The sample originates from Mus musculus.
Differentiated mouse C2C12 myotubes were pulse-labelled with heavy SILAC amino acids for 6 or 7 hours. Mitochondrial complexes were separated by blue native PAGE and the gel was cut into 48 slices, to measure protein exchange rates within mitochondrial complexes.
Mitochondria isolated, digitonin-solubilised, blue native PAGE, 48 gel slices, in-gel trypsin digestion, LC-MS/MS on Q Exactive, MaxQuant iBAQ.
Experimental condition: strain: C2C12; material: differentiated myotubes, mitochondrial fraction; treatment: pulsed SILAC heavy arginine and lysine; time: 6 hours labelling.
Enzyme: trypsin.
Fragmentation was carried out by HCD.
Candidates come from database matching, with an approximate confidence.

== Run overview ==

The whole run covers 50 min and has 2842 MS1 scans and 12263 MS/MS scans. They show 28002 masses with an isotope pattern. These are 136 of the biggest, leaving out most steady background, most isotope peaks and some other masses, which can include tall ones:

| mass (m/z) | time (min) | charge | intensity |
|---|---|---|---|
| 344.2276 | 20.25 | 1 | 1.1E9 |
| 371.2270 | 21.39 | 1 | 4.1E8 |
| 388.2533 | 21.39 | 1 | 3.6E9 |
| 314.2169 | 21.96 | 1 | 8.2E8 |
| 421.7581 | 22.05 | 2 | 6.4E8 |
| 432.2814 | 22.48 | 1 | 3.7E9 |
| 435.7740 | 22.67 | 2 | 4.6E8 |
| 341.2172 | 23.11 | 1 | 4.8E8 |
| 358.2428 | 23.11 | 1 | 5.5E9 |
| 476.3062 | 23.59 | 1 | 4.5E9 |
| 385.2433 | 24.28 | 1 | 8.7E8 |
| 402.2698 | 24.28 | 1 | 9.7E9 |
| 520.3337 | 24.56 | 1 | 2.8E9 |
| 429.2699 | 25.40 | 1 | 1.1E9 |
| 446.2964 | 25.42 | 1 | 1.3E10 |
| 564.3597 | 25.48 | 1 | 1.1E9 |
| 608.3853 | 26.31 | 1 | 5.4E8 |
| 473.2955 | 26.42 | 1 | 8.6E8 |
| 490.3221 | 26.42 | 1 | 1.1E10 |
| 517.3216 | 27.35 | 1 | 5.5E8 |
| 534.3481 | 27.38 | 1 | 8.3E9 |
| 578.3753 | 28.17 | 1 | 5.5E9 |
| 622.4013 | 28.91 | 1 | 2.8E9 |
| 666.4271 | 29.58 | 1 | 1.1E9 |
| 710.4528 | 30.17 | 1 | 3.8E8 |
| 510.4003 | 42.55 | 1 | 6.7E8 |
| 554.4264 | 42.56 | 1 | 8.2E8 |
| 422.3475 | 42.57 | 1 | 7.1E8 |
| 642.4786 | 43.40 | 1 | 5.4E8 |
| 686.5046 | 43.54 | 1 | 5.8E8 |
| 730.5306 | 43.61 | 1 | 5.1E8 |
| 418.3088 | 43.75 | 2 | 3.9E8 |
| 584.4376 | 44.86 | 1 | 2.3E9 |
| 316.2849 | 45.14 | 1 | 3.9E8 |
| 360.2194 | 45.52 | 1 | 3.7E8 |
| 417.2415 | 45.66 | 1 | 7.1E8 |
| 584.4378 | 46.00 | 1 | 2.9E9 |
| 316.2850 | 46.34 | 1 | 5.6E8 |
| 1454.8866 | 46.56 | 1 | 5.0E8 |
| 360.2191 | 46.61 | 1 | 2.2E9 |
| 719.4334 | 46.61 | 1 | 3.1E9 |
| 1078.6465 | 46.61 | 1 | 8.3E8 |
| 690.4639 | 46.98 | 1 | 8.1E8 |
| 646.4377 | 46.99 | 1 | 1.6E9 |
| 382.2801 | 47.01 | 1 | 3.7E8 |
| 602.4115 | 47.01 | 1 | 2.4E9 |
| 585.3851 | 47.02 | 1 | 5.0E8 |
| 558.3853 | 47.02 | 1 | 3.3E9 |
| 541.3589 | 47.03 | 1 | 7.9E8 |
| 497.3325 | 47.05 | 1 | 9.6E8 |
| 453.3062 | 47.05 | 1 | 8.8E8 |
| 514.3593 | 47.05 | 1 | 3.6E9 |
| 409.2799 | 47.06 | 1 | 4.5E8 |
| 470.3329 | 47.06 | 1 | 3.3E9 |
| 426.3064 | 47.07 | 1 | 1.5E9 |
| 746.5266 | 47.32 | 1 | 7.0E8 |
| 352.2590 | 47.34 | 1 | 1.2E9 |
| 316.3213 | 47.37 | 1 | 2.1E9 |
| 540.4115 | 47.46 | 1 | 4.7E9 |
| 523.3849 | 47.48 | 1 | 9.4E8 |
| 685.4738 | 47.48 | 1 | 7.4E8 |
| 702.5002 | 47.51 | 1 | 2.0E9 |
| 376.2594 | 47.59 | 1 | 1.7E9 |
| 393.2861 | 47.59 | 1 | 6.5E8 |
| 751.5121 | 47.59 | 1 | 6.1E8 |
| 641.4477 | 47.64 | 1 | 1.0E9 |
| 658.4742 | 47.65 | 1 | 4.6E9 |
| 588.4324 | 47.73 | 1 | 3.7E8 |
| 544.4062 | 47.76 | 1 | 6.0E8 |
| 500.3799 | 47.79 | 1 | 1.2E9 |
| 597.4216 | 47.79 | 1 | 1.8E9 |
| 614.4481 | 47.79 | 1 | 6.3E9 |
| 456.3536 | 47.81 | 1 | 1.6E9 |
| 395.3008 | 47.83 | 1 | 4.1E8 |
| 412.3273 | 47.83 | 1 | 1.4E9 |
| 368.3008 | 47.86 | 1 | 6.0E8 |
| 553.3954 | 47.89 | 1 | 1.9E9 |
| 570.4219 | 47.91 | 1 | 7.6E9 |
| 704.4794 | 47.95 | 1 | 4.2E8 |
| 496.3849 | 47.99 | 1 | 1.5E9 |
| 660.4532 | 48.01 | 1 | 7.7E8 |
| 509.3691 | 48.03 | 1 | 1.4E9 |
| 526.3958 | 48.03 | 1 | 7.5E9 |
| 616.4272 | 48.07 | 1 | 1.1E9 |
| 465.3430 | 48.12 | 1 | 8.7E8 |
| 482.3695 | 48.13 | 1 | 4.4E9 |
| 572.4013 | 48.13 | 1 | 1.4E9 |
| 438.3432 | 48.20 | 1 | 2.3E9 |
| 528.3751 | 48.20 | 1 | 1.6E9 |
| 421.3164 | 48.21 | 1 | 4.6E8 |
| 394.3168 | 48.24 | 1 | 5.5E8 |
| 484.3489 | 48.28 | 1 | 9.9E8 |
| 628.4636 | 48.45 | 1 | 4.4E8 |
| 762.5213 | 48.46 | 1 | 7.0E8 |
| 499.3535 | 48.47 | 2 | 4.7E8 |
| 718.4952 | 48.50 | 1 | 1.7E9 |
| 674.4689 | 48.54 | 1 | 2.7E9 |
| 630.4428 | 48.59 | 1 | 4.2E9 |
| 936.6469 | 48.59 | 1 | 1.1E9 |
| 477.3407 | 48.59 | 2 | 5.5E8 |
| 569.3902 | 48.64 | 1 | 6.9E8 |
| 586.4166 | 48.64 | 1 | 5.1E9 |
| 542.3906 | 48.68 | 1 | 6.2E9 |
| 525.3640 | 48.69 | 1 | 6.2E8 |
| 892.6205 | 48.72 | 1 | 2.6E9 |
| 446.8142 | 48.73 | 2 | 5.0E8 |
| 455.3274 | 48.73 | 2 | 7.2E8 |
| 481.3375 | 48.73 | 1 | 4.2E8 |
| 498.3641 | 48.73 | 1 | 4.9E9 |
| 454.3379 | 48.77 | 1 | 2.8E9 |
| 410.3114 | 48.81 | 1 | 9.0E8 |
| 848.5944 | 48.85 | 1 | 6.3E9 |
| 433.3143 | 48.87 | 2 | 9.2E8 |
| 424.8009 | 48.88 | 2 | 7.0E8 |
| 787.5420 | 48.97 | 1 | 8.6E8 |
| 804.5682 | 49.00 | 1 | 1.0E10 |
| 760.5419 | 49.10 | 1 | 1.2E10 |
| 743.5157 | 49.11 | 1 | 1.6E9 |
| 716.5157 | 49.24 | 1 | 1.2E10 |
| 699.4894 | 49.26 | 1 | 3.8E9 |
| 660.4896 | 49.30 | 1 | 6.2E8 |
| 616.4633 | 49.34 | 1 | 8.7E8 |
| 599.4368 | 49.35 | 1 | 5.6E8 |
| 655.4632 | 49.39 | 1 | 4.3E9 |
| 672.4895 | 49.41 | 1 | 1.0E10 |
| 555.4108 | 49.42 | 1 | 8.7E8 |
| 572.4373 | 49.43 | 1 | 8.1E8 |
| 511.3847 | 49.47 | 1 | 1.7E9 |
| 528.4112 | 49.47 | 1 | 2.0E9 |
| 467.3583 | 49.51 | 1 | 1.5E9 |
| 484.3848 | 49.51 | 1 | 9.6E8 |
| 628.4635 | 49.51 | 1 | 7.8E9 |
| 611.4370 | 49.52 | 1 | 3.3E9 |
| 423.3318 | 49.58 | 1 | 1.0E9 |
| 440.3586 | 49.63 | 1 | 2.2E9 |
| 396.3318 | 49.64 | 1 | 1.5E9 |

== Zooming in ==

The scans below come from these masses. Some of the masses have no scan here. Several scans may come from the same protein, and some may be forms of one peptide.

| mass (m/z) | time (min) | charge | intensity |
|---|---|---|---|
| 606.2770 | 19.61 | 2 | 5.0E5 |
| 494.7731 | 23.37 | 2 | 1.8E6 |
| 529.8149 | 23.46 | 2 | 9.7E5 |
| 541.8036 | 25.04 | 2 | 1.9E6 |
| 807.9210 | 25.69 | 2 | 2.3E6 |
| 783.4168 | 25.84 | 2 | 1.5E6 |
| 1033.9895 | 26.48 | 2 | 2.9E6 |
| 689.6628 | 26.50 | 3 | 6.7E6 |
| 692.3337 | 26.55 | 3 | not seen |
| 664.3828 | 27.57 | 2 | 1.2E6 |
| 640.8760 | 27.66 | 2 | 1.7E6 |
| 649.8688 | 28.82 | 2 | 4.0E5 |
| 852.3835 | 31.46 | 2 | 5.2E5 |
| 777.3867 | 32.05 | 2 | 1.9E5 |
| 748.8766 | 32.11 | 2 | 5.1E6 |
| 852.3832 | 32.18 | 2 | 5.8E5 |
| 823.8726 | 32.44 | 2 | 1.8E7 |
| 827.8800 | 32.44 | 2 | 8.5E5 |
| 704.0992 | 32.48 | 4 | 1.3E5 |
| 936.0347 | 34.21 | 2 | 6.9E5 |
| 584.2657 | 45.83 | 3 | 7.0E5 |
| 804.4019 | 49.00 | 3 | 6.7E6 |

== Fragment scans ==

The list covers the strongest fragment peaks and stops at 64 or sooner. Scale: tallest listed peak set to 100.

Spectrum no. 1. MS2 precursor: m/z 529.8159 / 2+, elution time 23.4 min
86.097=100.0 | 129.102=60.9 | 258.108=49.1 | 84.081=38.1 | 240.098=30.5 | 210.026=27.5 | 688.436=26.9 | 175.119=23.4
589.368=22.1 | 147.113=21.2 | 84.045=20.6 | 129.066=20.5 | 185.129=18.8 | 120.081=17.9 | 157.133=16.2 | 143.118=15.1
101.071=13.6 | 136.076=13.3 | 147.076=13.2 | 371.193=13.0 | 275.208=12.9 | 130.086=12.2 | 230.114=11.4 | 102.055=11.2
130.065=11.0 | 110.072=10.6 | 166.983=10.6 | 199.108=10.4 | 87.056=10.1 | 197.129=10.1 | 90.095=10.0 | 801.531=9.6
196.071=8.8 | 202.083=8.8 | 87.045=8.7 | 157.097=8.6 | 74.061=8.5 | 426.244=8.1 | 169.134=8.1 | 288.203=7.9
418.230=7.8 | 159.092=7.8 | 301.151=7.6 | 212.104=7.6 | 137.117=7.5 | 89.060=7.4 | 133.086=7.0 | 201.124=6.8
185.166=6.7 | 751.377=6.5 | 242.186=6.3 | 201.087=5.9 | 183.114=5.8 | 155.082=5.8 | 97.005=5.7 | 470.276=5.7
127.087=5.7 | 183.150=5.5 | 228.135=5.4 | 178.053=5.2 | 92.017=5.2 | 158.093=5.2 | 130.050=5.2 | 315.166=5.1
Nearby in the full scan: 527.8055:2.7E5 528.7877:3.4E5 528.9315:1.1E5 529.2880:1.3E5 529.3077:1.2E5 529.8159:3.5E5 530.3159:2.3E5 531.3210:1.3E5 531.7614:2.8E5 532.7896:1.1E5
Hits:
  (fo)-TQLVSNLKK [fairly high, 85%]
Protein: Aspartate aminotransferase, mitochondrial (Got2, P05202)
Assigned peaks: immonium L/I = 86.097, y1-H2O = 129.102, b2 = 258.108, immonium K-NH3 = 84.081, b2-H2O = 240.098, y6 = 688.436, y5 = 589.368, y1 = 147.113, immonium Q-NH3 = 84.045, immonium Q = 101.071, b3 = 371.193, y2 = 275.208, y1-NH3 = 130.086, a2 = 230.114, a1 = 102.055, immonium N = 87.056, immonium T = 74.061, internal VSN = 301.151, b1 = 130.050, internal SNL = 315.166

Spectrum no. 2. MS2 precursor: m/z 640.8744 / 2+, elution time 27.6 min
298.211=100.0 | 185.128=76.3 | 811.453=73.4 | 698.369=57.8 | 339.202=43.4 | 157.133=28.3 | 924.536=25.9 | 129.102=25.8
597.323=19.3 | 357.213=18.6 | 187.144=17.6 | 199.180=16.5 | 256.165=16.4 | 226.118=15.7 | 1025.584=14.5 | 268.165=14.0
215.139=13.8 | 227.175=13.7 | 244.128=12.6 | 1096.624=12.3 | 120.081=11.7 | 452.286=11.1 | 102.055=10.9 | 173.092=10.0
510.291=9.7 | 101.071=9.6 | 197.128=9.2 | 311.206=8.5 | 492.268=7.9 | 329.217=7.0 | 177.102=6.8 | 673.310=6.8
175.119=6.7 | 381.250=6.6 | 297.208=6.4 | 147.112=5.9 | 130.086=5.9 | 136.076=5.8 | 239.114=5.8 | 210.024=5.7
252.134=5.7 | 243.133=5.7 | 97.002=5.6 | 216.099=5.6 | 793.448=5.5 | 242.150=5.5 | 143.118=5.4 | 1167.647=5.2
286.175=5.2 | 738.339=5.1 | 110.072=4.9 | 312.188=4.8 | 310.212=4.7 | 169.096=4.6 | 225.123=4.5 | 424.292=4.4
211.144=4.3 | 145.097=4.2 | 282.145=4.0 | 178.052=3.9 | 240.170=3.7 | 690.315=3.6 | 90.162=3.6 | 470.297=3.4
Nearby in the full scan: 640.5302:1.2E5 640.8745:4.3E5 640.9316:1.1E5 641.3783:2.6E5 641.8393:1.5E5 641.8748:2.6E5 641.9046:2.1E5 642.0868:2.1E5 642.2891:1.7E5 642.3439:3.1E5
Hits:
  IAATILTSPDLR(+10) [high, 99%]
Protein: Aspartate aminotransferase, mitochondrial (Got2, P05202)
Assigned peaks: y2 = 298.211, b2 = 185.128, y7 = 811.453, y6 = 698.369, b4-H2O = 339.202, a2 = 157.133, y8 = 924.536, y5 = 597.323, b4 = 357.213, internal TI-CO = 187.144, internal IL-CO = 199.180, b3 = 256.165, internal AAT-H2O = 226.118, y9 = 1025.584, internal ATI-H2O = 268.165, internal TI = 215.139, internal IL = 227.175, internal AAT = 244.128, b11 = 1096.624, b5-H2O = 452.286, internal AT = 173.092, y4 = 510.291, internal TI-H2O = 197.128, a4 = 329.217, y7-H2O = 793.448, internal ATI = 286.175, internal AT-CO = 145.097, b5 = 470.297

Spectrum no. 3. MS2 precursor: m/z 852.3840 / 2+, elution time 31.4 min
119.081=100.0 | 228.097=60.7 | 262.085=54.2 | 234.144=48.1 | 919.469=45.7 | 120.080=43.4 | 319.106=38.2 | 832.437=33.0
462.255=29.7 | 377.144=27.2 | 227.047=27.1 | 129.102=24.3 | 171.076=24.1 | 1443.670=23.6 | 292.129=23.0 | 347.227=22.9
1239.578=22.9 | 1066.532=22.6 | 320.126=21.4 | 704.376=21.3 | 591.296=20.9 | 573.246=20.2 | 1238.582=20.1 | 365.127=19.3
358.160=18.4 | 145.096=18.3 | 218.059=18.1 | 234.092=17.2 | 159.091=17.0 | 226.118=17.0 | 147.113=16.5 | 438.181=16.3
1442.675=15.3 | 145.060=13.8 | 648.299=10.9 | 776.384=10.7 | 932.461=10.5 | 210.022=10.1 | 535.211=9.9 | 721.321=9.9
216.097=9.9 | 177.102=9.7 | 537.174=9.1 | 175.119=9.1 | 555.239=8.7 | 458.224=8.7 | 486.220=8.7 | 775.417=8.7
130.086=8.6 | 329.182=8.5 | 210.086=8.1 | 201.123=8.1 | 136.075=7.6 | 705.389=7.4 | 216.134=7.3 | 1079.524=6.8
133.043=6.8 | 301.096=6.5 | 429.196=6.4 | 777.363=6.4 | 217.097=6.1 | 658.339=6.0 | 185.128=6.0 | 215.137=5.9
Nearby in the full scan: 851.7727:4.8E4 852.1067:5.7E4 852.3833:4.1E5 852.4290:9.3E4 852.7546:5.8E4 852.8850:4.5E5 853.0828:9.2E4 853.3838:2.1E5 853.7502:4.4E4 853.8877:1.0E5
Hits:
  TC(cam)GFD(cam)FSGALEDISK [fairly high, 90%]
Protein: Aspartate aminotransferase, mitochondrial (Got2, P05202)
Assigned peaks: b2 = 262.085, y2 = 234.144, y9 = 919.469, immonium F = 120.080, b3 = 319.106, y8 = 832.437, y4 = 462.255, internal GFD(cam) = 377.144, y1-H2O = 129.102, y13 isotope = 1443.670, internal FSG = 292.129, y3 = 347.227, y11 isotope = 1239.578, y10 = 1066.532, y6 = 704.376, y5 = 591.296, y11 = 1238.582, internal C(cam)GF = 365.127, internal LED = 358.160, a2 = 234.092, y1 = 147.113, y13 = 1442.675, internal SGA = 216.097, internal C(cam)GFD(cam) = 537.174, y7 = 775.417, y1-NH3 = 130.086, internal SGAL = 329.182, y2-H2O = 216.134, immonium C(cam) = 133.043, b3-H2O = 301.096, internal ALED = 429.196

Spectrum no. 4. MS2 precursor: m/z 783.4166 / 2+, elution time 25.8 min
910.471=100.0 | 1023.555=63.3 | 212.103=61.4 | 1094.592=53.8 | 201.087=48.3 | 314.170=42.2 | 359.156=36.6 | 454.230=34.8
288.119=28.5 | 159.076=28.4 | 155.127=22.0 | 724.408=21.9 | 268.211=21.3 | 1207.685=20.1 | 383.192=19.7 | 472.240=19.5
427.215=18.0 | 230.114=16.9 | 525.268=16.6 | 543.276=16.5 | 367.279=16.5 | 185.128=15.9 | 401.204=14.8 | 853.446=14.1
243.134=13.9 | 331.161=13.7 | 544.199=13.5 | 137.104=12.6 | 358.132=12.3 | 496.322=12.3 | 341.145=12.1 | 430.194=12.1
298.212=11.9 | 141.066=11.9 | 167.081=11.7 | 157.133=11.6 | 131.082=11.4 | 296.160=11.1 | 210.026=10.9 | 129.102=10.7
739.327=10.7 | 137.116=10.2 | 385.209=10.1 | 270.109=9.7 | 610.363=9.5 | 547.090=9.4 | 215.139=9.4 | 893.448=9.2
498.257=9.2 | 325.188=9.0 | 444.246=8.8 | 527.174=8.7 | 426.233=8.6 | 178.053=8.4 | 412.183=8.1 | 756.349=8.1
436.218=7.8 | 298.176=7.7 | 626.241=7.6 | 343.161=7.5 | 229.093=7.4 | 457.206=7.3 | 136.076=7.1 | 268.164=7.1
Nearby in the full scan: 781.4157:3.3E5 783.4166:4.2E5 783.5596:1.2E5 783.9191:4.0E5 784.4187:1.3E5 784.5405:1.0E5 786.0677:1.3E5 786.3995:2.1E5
Hits:
  ASAELALGENNEVLK(+8) [high, 99%]
Protein: Aspartate aminotransferase, mitochondrial (Got2, P05202)
Assigned peaks: y8 = 910.471, y9 = 1023.555, b3-H2O = 212.103, y10 = 1094.592, internal AE = 201.087, internal AEL = 314.170, b4 = 359.156, b5-H2O = 454.230, internal SAE = 288.119, b2 = 159.076, y1 = 155.127, y6 = 724.408, y2 = 268.211, y11 = 1207.685, b5 = 472.240, b3 = 230.114, b6-H2O = 525.268, b6 = 543.276, y3 = 367.279, internal LA = 185.128, internal SAEL = 401.204, y7 = 853.446, internal EL = 243.134, a4 = 331.161, y4 = 496.322, b4-H2O = 341.145, internal LAL = 298.212, b2-H2O = 141.066, internal LA-CO = 157.133, a2 = 131.082, internal AEL-H2O = 296.160, y1-H2O = 137.116, internal AELA = 385.209, internal SAE-H2O = 270.109, y5 = 610.363, internal EL-CO = 215.139, y8-NH3 = 893.448, a5 = 444.246, internal NEV = 343.161, internal NN = 229.093, internal NNEV = 457.206

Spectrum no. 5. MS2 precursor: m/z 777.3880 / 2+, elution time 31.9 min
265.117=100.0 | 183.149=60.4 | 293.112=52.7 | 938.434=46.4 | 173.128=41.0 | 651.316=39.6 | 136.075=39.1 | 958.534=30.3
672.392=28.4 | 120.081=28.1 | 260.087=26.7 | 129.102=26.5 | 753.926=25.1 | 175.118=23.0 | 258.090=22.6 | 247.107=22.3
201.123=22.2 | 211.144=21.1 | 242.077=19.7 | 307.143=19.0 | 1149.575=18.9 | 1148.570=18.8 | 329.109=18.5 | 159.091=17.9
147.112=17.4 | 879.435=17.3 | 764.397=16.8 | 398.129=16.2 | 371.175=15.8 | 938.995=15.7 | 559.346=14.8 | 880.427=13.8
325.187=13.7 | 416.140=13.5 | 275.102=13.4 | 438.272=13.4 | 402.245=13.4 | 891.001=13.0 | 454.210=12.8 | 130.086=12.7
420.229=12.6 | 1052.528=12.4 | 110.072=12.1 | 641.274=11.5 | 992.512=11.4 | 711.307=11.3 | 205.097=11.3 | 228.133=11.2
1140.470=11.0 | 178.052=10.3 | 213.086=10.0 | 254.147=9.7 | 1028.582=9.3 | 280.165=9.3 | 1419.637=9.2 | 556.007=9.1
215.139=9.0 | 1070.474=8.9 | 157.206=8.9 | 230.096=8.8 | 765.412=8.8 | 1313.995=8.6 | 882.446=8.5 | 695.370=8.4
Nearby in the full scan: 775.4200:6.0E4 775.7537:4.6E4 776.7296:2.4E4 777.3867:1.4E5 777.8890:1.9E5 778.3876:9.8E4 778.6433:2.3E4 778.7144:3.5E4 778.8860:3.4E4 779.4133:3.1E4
Hits:
  EYLPIGGLAE(cam)FC(cam)K [medium, 75%]
Protein: Aspartate aminotransferase, mitochondrial (Got2, P05202), if the peptide is right
Assigned peaks: a2 = 265.117, b2 = 293.112, y8 = 938.434, immonium Y = 136.075, immonium F = 120.081, y1-H2O = 129.102, y2 = 307.143, y10 isotope = 1149.575, y10 = 1148.570, y1 = 147.112, internal PIGG = 325.187, b2-H2O = 275.102, internal PIGGL = 438.272, y3 = 454.210, y1-NH3 = 130.086, y5 = 711.307, internal IGG = 228.133

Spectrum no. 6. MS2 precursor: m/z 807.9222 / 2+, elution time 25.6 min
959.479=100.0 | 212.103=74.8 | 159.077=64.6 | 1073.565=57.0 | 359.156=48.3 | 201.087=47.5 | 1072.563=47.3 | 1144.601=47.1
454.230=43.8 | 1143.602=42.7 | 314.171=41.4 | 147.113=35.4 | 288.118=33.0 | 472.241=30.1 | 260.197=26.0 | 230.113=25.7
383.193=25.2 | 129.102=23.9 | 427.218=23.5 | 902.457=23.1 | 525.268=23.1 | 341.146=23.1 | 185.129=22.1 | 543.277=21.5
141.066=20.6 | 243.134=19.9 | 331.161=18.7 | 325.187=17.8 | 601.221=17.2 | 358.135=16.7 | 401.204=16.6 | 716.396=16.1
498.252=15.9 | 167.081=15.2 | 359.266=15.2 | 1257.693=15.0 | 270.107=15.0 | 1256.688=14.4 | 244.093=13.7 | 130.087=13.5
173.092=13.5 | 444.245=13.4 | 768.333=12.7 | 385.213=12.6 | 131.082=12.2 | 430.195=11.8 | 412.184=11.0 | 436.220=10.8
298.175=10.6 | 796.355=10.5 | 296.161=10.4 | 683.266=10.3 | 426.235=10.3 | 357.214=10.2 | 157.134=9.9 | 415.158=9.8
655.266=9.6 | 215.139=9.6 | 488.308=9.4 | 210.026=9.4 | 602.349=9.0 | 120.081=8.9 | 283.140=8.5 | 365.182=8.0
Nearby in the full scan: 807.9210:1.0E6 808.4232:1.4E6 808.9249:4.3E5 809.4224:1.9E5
Compared with scan 4, this peptide measures about 49.01 Da heavier. Recurring here: that scan's b2, b3, b4, b5 and b6. Shifted by that mass: scan 4's y7 to 902.457, y8 to 959.479, y9 to 1072.563, y10 to 1143.602, y11 to 1256.688.
Hits:
  ASAELALGE(cam)NNEVLK [fairly high, 90%]
Protein: Aspartate aminotransferase, mitochondrial (Got2, P05202)
Assigned peaks: y8 = 959.479, b3-H2O = 212.103, b2 = 159.077, y9 isotope = 1073.565, b4 = 359.156, internal AE = 201.087, y9 = 1072.563, y10 isotope = 1144.601, b5-H2O = 454.230, y10 = 1143.602, internal AEL = 314.171, y1 = 147.113, internal SAE = 288.118, b5 = 472.241, y2 = 260.197, b3 = 230.113, y1-H2O = 129.102, y7 = 902.457, b6-H2O = 525.268, b4-H2O = 341.146, internal LA = 185.129, b6 = 543.277, b2-H2O = 141.066, internal EL = 243.134, a4 = 331.161, internal GE(cam)N = 358.135, internal SAEL = 401.204, y6 = 716.396, y3 = 359.266, y11 isotope = 1257.693, internal SAE-H2O = 270.107, y11 = 1256.688, internal GE(cam) = 244.093, y1-NH3 = 130.087, internal AE-CO = 173.092, a5 = 444.245, a2 = 131.082, internal AEL-H2O = 296.161, internal LA-CO = 157.134, internal E(cam)NN = 415.158, internal EL-CO = 215.139, y4 = 488.308, y5 = 602.349

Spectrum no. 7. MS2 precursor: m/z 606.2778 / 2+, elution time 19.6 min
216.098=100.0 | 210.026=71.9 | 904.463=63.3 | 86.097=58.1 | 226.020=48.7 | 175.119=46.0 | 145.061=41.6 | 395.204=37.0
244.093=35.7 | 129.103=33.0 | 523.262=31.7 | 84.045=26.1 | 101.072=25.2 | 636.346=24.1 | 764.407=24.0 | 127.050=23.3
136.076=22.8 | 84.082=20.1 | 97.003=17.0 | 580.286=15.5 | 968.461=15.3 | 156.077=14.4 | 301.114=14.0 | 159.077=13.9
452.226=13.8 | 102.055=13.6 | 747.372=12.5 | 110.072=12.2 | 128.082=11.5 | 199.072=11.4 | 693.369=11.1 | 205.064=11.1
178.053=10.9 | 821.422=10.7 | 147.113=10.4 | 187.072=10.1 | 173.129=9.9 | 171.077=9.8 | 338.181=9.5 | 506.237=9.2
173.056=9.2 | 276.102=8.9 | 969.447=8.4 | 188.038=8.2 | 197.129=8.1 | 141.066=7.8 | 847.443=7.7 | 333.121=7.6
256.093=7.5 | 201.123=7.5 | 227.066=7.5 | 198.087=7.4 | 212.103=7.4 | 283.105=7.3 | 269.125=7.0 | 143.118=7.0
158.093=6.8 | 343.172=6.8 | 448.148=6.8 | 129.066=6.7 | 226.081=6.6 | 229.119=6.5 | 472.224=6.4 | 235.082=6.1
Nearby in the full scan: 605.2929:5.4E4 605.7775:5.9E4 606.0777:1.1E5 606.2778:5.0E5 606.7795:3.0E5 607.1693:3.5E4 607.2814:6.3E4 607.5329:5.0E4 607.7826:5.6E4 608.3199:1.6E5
Hits:
  D(cam)AGM(ox)QLQGYR [low, 60%]
  (cam)-DAGM(ox)QLQGYR [very low, 30%]
Protein: Aspartate aminotransferase, mitochondrial (Got2, P05202)
Assigned peaks, taking the likeliest candidate: a2 = 216.098, y8-CH4SO = 904.463, immonium L/I = 86.097, y1 = 175.119, a1 = 145.061, y3 = 395.204, b2 = 244.093, y4 = 523.262, immonium Q-NH3 = 84.045, immonium Q = 101.072, y5 = 636.346, y6 = 764.407, immonium Y = 136.076, y8 = 968.461, b3 = 301.114, y6-NH3 = 747.372, internal GM(ox) = 205.064, y2 = 338.181, y4-NH3 = 506.237, internal M(ox)Q = 276.102, y7-CH4SO = 847.443, internal GM(ox)Q = 333.121, b3-H2O = 283.105, y1-NH3 = 158.093, b4 = 448.148, internal AG = 129.066, b2-H2O = 226.081

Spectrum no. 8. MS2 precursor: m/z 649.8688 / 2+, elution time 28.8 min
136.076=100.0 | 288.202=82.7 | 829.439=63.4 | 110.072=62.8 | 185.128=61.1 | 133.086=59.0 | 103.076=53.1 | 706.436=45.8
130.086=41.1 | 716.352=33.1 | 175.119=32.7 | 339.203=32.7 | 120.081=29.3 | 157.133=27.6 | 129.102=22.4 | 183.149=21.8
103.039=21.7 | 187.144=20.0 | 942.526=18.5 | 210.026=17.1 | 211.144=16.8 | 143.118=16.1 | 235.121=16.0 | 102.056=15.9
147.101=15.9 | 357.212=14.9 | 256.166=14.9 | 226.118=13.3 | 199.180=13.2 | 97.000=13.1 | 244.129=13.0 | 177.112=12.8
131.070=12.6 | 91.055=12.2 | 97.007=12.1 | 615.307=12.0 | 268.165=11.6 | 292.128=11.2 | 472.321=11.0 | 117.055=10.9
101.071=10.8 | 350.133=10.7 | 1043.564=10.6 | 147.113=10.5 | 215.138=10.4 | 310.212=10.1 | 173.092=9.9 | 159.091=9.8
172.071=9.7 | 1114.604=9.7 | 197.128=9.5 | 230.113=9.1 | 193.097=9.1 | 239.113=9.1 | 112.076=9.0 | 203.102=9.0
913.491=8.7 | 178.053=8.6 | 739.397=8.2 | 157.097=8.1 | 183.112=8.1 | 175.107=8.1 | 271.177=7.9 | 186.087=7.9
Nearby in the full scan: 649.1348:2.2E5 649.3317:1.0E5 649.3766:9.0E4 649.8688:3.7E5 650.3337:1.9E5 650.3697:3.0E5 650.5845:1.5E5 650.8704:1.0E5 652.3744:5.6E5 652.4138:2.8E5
Relative to scan 2, the neutral mass is about 17.99 Da heavier. Shared peaks include scan 2's b2, b3 and b4. Moved by the same mass: that scan's y5 to 615.307, y6 to 716.352, y7 to 829.439, y8 to 942.526, y9 to 1043.564.
Hits:
  IAATILTS(fo)PDLR [fairly high, 85%]
Protein: Aspartate aminotransferase, mitochondrial (Got2, P05202)
Assigned peaks: y2 = 288.202, y7 = 829.439, b2 = 185.128, y6 = 716.352, y1 = 175.119, b4-H2O = 339.203, a2 = 157.133, y8 = 942.526, b4 = 357.212, b3 = 256.166, internal AAT-H2O = 226.118, internal AAT = 244.129, y5 = 615.307, y9 = 1043.564, y10 = 1114.604, y2-NH3 = 271.177

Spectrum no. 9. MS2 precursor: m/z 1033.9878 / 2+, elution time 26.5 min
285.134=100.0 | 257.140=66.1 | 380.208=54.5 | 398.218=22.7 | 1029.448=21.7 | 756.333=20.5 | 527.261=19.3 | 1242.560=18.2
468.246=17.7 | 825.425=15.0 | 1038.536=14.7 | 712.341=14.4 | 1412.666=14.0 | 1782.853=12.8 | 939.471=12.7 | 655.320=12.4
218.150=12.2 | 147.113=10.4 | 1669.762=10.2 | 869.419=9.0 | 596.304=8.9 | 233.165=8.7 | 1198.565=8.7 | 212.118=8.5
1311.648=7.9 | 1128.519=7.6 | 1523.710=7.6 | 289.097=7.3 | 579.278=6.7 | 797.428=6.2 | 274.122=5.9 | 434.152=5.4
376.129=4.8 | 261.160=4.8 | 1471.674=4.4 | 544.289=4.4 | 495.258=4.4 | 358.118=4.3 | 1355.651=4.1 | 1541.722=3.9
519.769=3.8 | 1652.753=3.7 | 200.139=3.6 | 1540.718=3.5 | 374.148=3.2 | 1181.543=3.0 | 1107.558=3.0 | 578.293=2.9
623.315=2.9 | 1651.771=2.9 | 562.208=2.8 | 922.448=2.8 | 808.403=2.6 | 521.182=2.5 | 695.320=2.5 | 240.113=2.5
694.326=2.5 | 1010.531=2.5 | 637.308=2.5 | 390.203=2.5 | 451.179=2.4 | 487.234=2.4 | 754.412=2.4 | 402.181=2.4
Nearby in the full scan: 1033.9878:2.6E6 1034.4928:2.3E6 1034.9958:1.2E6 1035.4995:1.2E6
Hits:
  HFIEQGINVC(cam)LC(cam)QSYAK [fairly high, 90%]
Protein: Aspartate aminotransferase, mitochondrial (Got2, P05202)
Assigned peaks: b2 = 285.134, a2 = 257.140, b3-H2O = 380.208, b3 = 398.218, y8 = 1029.448, y6 = 756.333, b4 = 527.261, y10 = 1242.560, y4 = 468.246, b7 = 825.425, b9 = 1038.536, b6 = 712.341, y12 = 1412.666, y15 = 1782.853, b8 = 939.471, b5 = 655.320, y2 = 218.150, y1 = 147.113, y14 = 1669.762, y7 = 869.419, y5 = 596.304, internal FI-CO = 233.165, b10 = 1198.565, b11 = 1311.648, y9 = 1128.519, y13-NH3 = 1523.710, internal C(cam)Q = 289.097, y5-NH3 = 579.278, a7 = 797.428, internal C(cam)L = 274.122, internal C(cam)LC(cam) = 434.152, internal C(cam)QS = 376.129, internal FI = 261.160, b12 = 1471.674, internal C(cam)QS-H2O = 358.118, y11 = 1355.651, y13 isotope = 1541.722, b9++ = 519.769, y14-NH3 = 1652.753, y2-H2O = 200.139, y13 = 1540.718, internal NVC(cam) = 374.148, b10-NH3 = 1181.543, y5-H2O = 578.293, y14-H2O = 1651.771, internal C(cam)LC(cam)Q = 562.208, b8-NH3 = 922.448, b7-NH3 = 808.403, b6-NH3 = 695.320, b6-H2O = 694.326, b5-H2O = 637.308, internal FIE = 390.203, internal INVC(cam) = 487.234, internal LC(cam)Q = 402.181

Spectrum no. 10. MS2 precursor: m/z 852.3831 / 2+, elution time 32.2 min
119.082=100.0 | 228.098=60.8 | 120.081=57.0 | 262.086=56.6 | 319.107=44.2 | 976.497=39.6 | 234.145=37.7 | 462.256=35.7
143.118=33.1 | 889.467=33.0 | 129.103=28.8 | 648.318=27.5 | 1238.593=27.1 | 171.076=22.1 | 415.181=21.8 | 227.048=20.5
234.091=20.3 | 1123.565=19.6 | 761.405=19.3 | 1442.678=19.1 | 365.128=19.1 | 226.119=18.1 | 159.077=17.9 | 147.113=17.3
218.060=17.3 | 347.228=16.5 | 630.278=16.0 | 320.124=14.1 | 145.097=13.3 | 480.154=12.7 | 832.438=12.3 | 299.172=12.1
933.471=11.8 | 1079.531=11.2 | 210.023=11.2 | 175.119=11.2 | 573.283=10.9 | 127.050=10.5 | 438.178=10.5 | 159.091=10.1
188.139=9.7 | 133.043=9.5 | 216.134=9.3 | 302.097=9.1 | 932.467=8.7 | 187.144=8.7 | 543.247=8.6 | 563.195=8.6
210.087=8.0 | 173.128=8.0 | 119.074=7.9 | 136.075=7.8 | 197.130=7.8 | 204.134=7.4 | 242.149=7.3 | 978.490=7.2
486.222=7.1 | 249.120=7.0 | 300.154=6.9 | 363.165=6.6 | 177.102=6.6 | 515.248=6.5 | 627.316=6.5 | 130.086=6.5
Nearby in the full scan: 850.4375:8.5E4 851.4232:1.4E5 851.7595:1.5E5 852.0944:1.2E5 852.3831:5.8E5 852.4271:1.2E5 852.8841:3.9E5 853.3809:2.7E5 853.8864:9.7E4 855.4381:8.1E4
The same precursor as scan 3. A modification may sit on another residue here, which would move the fragments between the two sites. The peaks in common include that scan's b2, b3, y1, y2, y3, y4, y11 and y13.
Hits:
  TC(cam)GFDFSGALE(cam)DISK [fairly high, 85%]
Protein: Aspartate aminotransferase, mitochondrial (Got2, P05202)
Assigned peaks: immonium F = 120.081, b2 = 262.086, b3 = 319.107, y9 = 976.497, y2 = 234.145, y4 = 462.256, y8 = 889.467, y1-H2O = 129.103, y5 = 648.318, y11 = 1238.593, internal LE(cam)D = 415.181, a2 = 234.091, y10 = 1123.565, y6 = 761.405, y13 = 1442.678, internal C(cam)GF = 365.128, y1 = 147.113, internal C(cam)G = 218.060, y3 = 347.228, internal GFD = 320.124, internal C(cam)GFD = 480.154, y7 = 832.438, immonium C(cam) = 133.043, y2-H2O = 216.134, internal E(cam)D = 302.097, b5-H2O = 563.195, internal GAL = 242.149, internal ALE(cam)D = 486.222, internal LE(cam) = 300.154, internal FSGA = 363.165, y1-NH3 = 130.086

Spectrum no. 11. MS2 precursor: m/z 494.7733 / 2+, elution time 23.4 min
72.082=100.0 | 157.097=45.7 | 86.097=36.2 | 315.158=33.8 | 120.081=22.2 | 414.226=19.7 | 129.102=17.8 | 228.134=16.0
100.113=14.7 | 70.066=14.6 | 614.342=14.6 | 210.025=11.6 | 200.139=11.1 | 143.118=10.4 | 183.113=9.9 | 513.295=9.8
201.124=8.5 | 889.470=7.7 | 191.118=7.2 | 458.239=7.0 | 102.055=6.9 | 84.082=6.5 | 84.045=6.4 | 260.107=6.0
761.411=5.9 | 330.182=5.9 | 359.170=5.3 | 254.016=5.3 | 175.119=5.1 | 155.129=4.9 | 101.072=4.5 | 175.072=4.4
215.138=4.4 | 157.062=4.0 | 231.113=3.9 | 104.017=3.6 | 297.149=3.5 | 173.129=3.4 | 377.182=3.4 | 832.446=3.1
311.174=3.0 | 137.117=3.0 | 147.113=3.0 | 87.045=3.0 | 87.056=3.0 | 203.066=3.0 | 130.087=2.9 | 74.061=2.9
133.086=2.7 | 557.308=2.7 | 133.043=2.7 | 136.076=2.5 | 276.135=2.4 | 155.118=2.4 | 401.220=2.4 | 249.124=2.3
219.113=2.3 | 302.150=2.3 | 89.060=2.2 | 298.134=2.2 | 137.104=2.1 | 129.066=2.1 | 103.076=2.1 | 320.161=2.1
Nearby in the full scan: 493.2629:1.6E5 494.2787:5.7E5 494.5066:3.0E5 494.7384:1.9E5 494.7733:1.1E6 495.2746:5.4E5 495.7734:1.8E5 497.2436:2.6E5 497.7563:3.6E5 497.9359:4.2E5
Hits:
  VGAFTVVC(cam)K(+8) [high, 99%]
Protein: Aspartate aminotransferase, mitochondrial (Got2, P05202)
Assigned peaks: immonium V = 72.082, b2 = 157.097, y2 = 315.158, immonium F = 120.081, y3 = 414.226, a2 = 129.102, b3 = 228.134, y5 = 614.342, a3 = 200.139, internal TV-H2O = 183.113, y4 = 513.295, internal TV = 201.124, y8 = 889.470, internal AF-CO = 191.118, b5-H2O = 458.239, internal VC(cam) = 260.107, y6 = 761.411, y1 = 155.129, internal GA-CO = 101.072, internal FT-H2O = 231.113, y2-H2O = 297.149, internal TV-CO = 173.129, internal GAFT = 377.182, y7 = 832.446, y1-H2O = 137.117, immonium T = 74.061, b6-H2O = 557.308, immonium C(cam) = 133.043, internal GAF = 276.135, internal FT = 249.124, internal AF = 219.113, internal AFT-H2O = 302.150, y2-NH3 = 298.134, internal GA = 129.066, internal AFT = 320.161

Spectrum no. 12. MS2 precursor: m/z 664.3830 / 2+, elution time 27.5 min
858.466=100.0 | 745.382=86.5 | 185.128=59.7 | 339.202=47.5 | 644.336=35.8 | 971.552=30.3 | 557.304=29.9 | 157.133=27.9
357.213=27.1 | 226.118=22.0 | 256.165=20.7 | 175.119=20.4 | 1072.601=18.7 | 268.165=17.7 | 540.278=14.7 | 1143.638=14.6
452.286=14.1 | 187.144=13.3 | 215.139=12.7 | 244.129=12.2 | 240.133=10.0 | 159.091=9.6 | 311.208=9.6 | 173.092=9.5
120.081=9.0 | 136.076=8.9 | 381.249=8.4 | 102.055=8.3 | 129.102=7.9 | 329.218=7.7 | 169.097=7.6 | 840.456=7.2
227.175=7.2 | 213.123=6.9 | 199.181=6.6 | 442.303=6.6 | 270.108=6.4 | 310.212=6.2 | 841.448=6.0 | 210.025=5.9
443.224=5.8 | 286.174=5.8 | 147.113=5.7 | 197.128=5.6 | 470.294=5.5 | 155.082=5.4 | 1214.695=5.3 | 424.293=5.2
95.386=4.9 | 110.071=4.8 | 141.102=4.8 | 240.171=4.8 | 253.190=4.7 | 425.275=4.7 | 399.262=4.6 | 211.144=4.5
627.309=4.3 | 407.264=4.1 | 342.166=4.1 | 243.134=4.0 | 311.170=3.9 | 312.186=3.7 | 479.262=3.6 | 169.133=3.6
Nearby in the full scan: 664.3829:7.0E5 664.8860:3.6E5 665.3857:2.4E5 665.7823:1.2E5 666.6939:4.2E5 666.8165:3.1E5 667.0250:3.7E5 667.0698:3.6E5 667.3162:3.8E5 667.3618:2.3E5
Against scan 8, the neutral mass is about 29.03 Da heavier. Recurring here: scan 8's b2, b3, b4 and y1. Moved by the same mass: that scan's y5 to 644.336, y6 to 745.382, y7 to 858.466, y8 to 971.552, y9 to 1072.601.
Hits:
  IAATILTSPD(cam)LR [medium, 70%]
Protein: Aspartate aminotransferase, mitochondrial (Got2, P05202), if the peptide is right
Assigned peaks: y7 = 858.466, y6 = 745.382, b2 = 185.128, b4-H2O = 339.202, y5 = 644.336, y8 = 971.552, y4 = 557.304, a2 = 157.133, b4 = 357.213, internal AAT-H2O = 226.118, b3 = 256.165, y1 = 175.119, y9 = 1072.601, internal ATI-H2O = 268.165, y4-NH3 = 540.278, y10 = 1143.638, b5-H2O = 452.286, internal TI-CO = 187.144, internal TI = 215.139, internal AAT = 244.129, internal AT = 173.092, a4 = 329.218, y7-H2O = 840.456, internal IL = 227.175, internal IL-CO = 199.181, a5 = 442.303, internal PD(cam) = 270.108, y7-NH3 = 841.448, y3-NH3 = 443.224, internal ATI = 286.174, internal TI-H2O = 197.128, b5 = 470.294, internal AT-H2O = 155.082, internal ATIL = 399.262, y5-NH3 = 627.309

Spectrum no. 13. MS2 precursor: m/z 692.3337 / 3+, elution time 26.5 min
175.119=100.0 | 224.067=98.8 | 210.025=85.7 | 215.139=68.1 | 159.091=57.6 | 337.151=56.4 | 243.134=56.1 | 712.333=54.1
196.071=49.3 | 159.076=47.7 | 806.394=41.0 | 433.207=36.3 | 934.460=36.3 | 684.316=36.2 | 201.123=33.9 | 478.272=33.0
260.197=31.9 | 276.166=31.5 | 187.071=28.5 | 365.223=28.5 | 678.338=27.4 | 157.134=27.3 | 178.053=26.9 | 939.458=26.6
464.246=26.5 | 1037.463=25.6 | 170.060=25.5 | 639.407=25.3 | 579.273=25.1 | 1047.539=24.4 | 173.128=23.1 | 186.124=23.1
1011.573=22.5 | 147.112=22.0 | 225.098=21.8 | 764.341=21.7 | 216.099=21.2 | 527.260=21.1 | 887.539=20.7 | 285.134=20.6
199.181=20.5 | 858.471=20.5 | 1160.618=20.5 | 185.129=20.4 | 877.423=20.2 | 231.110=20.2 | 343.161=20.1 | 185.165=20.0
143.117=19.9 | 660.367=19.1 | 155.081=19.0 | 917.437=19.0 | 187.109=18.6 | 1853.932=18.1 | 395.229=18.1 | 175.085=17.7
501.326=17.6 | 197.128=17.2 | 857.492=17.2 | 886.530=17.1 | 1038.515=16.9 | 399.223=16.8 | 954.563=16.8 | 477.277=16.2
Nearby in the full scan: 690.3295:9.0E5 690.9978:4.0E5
Relative to scan 9, this peptide measures about 8.02 Da heavier. Shared peaks include scan 9's b2, b4, b6, b8 and b9. Shifted by that mass: that scan's y6 to 764.341, y7 to 877.423, y8 to 1037.463.
Hits:
  HFIEQGINVC(cam)LC(cam)QSYAK(+8) [medium, 75%]
Protein: Aspartate aminotransferase, mitochondrial (Got2, P05202), if the peptide is right
Assigned peaks: b6 = 712.333, b8 = 939.458, y8 = 1037.463, y6 = 764.341, b4 = 527.260, b2 = 285.134, y7 = 877.423, b9 = 1038.515

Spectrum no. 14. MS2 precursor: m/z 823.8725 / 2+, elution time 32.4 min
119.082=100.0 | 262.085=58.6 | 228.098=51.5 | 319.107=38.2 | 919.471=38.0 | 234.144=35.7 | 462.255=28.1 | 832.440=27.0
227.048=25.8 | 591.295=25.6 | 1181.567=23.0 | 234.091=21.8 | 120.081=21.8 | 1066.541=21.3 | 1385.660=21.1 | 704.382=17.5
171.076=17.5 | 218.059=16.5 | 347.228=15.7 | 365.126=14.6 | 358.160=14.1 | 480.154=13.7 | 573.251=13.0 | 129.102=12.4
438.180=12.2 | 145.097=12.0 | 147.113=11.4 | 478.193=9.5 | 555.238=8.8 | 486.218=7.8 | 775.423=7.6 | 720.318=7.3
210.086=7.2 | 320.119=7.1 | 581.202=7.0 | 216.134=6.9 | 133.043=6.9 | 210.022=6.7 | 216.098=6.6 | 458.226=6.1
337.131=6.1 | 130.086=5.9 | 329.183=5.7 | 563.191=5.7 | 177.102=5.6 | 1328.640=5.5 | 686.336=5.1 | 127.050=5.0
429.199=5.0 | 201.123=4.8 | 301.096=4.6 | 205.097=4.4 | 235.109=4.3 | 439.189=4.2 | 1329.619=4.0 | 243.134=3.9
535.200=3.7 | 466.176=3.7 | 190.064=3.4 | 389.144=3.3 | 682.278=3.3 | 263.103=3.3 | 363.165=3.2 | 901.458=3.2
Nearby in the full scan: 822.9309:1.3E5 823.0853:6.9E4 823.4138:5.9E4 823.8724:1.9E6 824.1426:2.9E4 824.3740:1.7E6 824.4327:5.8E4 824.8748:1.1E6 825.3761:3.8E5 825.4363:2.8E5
Compared with scan 10, this peptide measures about 57.02 Da lighter. The peaks in common include scan 10's b2, b3, y1, y2, y3 and y4. Shifted by that mass: scan 10's y5 to 591.295, y6 to 704.382, y7 to 775.423, y8 to 832.440, y9 to 919.471.
Hits:
  TC(cam)GFDFSGALEDISK [high, 99%]
Protein: Aspartate aminotransferase, mitochondrial (Got2, P05202)
Assigned peaks: b2 = 262.085, b3 = 319.107, y9 = 919.471, y2 = 234.144, y4 = 462.255, y8 = 832.440, y5 = 591.295, y11 = 1181.567, a2 = 234.091, immonium F = 120.081, y10 = 1066.541, y13 = 1385.660, y6 = 704.382, internal C(cam)G = 218.059, y3 = 347.228, internal C(cam)GF = 365.126, internal LED = 358.160, internal C(cam)GFD = 480.154, y1-H2O = 129.102, a4 = 438.180, y1 = 147.113, y7 = 775.423, b5 = 581.202, y2-H2O = 216.134, immonium C(cam) = 133.043, internal SGA = 216.098, y1-NH3 = 130.086, internal SGAL = 329.183, b5-H2O = 563.191, internal GF-CO = 177.102, y12 = 1328.640, internal ALED = 429.199, internal IS = 201.123, b3-H2O = 301.096, internal GF = 205.097, internal FS = 235.109, internal LE = 243.134, b4 = 466.176, internal C(cam)G-CO = 190.064, internal FD = 263.103, internal FSGA = 363.165, y9-H2O = 901.458

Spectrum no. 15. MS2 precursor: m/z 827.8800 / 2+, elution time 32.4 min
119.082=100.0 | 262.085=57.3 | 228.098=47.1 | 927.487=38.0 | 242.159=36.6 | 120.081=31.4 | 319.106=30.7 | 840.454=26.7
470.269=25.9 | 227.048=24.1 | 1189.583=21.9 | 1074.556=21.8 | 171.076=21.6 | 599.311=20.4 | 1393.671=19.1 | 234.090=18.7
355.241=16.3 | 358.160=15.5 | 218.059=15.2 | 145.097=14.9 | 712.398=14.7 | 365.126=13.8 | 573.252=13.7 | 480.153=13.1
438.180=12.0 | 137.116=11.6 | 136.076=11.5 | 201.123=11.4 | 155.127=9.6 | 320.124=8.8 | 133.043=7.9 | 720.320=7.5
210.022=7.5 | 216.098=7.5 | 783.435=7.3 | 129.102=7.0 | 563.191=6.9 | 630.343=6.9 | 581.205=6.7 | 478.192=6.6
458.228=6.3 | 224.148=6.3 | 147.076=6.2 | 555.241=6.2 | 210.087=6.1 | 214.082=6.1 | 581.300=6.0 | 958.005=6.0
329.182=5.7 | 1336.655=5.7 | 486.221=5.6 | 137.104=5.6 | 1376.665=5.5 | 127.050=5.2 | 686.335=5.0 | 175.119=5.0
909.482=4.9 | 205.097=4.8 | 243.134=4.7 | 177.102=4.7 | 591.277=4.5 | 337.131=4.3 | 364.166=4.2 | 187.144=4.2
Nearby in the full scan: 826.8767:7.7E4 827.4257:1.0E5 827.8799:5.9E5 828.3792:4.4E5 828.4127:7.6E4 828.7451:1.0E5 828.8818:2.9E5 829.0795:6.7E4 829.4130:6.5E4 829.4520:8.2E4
Compared with scan 14, the neutral mass is about 8.02 Da heavier. Recurring here: that scan's b2, b3 and b5. Shifted by that mass: scan 14's y1 to 155.127, y2 to 242.159, y3 to 355.241, y4 to 470.269, y5 to 599.311.
Hits:
  TC(cam)GFDFSGALEDISK(+8) [high, 99%]
Protein: Aspartate aminotransferase, mitochondrial (Got2, P05202)
Assigned peaks: b2 = 262.085, y9 = 927.487, y2 = 242.159, immonium F = 120.081, b3 = 319.106, y8 = 840.454, y4 = 470.269, y11 = 1189.583, y10 = 1074.556, y5 = 599.311, y13 = 1393.671, a2 = 234.090, y3 = 355.241, internal LED = 358.160, internal C(cam)G = 218.059, y6 = 712.398, internal C(cam)GF = 365.126, internal C(cam)GFD = 480.153, y1-H2O = 137.116, internal IS = 201.123, y1 = 155.127, internal GFD = 320.124, immonium C(cam) = 133.043, internal SGA = 216.098, y7 = 783.435, b5-H2O = 563.191, b5 = 581.205, y2-H2O = 224.148, y5-H2O = 581.300, internal SGAL = 329.182, y12 = 1336.655, y9-H2O = 909.482, internal GF = 205.097, internal LE = 243.134, internal GF-CO = 177.102

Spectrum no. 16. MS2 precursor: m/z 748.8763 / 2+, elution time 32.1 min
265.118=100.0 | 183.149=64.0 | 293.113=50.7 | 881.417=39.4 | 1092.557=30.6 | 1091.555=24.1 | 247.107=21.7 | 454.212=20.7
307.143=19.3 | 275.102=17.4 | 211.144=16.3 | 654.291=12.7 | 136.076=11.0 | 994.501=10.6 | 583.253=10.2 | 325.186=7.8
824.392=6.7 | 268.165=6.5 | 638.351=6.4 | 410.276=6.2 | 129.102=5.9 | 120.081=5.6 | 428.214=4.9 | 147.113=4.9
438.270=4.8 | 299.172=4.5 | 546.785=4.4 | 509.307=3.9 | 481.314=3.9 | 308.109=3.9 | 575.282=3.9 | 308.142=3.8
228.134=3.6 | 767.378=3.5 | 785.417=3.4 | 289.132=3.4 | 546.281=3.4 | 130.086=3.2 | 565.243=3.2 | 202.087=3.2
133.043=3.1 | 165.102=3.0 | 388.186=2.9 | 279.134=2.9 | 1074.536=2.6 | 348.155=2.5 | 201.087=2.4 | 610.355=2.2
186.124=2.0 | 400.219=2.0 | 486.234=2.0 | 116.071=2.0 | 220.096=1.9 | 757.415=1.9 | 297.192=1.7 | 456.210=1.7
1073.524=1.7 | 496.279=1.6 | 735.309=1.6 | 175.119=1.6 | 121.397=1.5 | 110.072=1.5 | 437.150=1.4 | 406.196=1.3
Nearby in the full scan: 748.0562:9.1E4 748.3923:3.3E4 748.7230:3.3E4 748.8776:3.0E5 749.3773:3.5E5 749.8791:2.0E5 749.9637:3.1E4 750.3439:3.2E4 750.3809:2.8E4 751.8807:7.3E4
Hits:
  EYLPIGGLAEFC(cam)K [high, 99%]
Protein: Aspartate aminotransferase, mitochondrial (Got2, P05202)
Assigned peaks: a2 = 265.118, internal LP-CO = 183.149, b2 = 293.113, y8 = 881.417, y10 isotope = 1092.557, y10 = 1091.555, y3 = 454.212, y2 = 307.143, b2-H2O = 275.102, internal LP = 211.144, y5 = 654.291, immonium Y = 136.076, y9 = 994.501, y4 = 583.253, internal PIGG = 325.186, y7 = 824.392, internal PIG = 268.165, y1-H2O = 129.102, immonium F = 120.081, y1 = 147.113, internal PIGGL = 438.270, internal GGLA = 299.172, y10++ isotope = 546.785, internal PIGGLA = 509.307, internal IGG = 228.134, y6 = 767.378, y2-H2O = 289.132, y10++ = 546.281, y1-NH3 = 130.086, y4-H2O = 565.243, immonium C(cam) = 133.043, b3-H2O = 388.186, y10-NH3 = 1074.536, internal AEF = 348.155, internal AE = 201.087, internal EFC(cam) = 437.150, b3 = 406.196

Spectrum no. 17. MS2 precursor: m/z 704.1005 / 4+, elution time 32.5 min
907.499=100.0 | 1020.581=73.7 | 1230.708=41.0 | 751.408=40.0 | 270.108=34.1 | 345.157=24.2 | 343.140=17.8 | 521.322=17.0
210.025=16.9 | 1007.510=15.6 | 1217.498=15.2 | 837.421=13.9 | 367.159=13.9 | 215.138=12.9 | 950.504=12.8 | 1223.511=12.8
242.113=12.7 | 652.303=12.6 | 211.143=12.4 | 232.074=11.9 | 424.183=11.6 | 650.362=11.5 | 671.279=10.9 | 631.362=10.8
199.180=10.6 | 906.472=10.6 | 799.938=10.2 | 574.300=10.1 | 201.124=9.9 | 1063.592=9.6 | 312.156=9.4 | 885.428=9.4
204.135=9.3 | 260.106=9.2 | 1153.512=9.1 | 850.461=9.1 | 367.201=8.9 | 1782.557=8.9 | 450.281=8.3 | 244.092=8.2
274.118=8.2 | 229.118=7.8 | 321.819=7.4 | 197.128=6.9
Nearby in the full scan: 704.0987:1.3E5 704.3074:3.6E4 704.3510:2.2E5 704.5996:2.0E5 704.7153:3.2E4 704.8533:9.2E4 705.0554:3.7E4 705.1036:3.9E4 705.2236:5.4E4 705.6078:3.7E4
Hits:
  ASSWWTHVEMGPPDPILGVTEAFKR picked at isotope +2 [fairly high, 90%]
Protein: Aspartate aminotransferase, mitochondrial (Got2, P05202)
Assigned peaks: y8 = 907.499, y9 = 1020.581, y11 = 1230.708, y6 = 751.408, y4 = 521.322, internal GPPD = 367.159, internal PI = 211.143, y5 = 650.362, internal VT = 201.124, y6-H2O++ = 367.201, y3 = 450.281, internal SW = 274.118, internal VE = 229.118

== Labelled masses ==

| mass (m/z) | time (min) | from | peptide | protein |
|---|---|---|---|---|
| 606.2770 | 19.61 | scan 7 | D(cam)AGM(ox)QLQGYR (site uncertain) | Got2 |
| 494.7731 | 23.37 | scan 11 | VGAFTVVC(cam)K(+8) | Got2 |
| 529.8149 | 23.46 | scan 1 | (fo)-TQLVSNLKK | Got2 |
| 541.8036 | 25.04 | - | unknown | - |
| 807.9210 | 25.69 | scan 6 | ASAELALGE(cam)NNEVLK | Got2 |
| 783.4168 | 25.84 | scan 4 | ASAELALGENNEVLK(+8) | Got2 |
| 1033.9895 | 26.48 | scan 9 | HFIEQGINVC(cam)LC(cam)QSYAK | Got2 |
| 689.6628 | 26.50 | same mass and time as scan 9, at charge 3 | HFIEQGINVC(cam)LC(cam)QSYAK | Got2 |
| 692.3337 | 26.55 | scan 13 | HFIEQGINVC(cam)LC(cam)QSYAK(+8) (uncertain) | Got2, if the peptide is right |
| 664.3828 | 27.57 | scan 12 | IAATILTSPD(cam)LR (uncertain) | Got2, if the peptide is right |
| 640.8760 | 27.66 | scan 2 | IAATILTSPDLR(+10) | Got2 |
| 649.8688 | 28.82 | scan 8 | IAATILTS(fo)PDLR | Got2 |
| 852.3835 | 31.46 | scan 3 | TC(cam)GFD(cam)FSGALEDISK | Got2 |
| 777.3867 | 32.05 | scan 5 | EYLPIGGLAE(cam)FC(cam)K (uncertain) | Got2, if the peptide is right |
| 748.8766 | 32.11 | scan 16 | EYLPIGGLAEFC(cam)K | Got2 |
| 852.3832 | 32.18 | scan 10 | TC(cam)GFDFSGALE(cam)DISK | Got2 |
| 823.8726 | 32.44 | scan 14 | TC(cam)GFDFSGALEDISK | Got2 |
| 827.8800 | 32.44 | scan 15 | TC(cam)GFDFSGALEDISK(+8) | Got2 |
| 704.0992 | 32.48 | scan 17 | ASSWWTHVEMGPPDPILGVTEAFKR picked at isotope +2 | Got2 |
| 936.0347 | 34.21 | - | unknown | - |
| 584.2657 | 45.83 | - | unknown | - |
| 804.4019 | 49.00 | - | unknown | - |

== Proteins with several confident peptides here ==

- Scans 1, 2, 3, 4, 6, 7, 8, 9, 10, 11, 14, 15, 16 and 17: 9 peptides of Aspartate aminotransferase, mitochondrial (Got2, P05202). These scans cover residues 29-53, 95-122, 171-180, 186-200, 263-279, 288-296, 326-337 and 356-364 of its 430 residues. Scans 5, 12 and 13 may belong here too.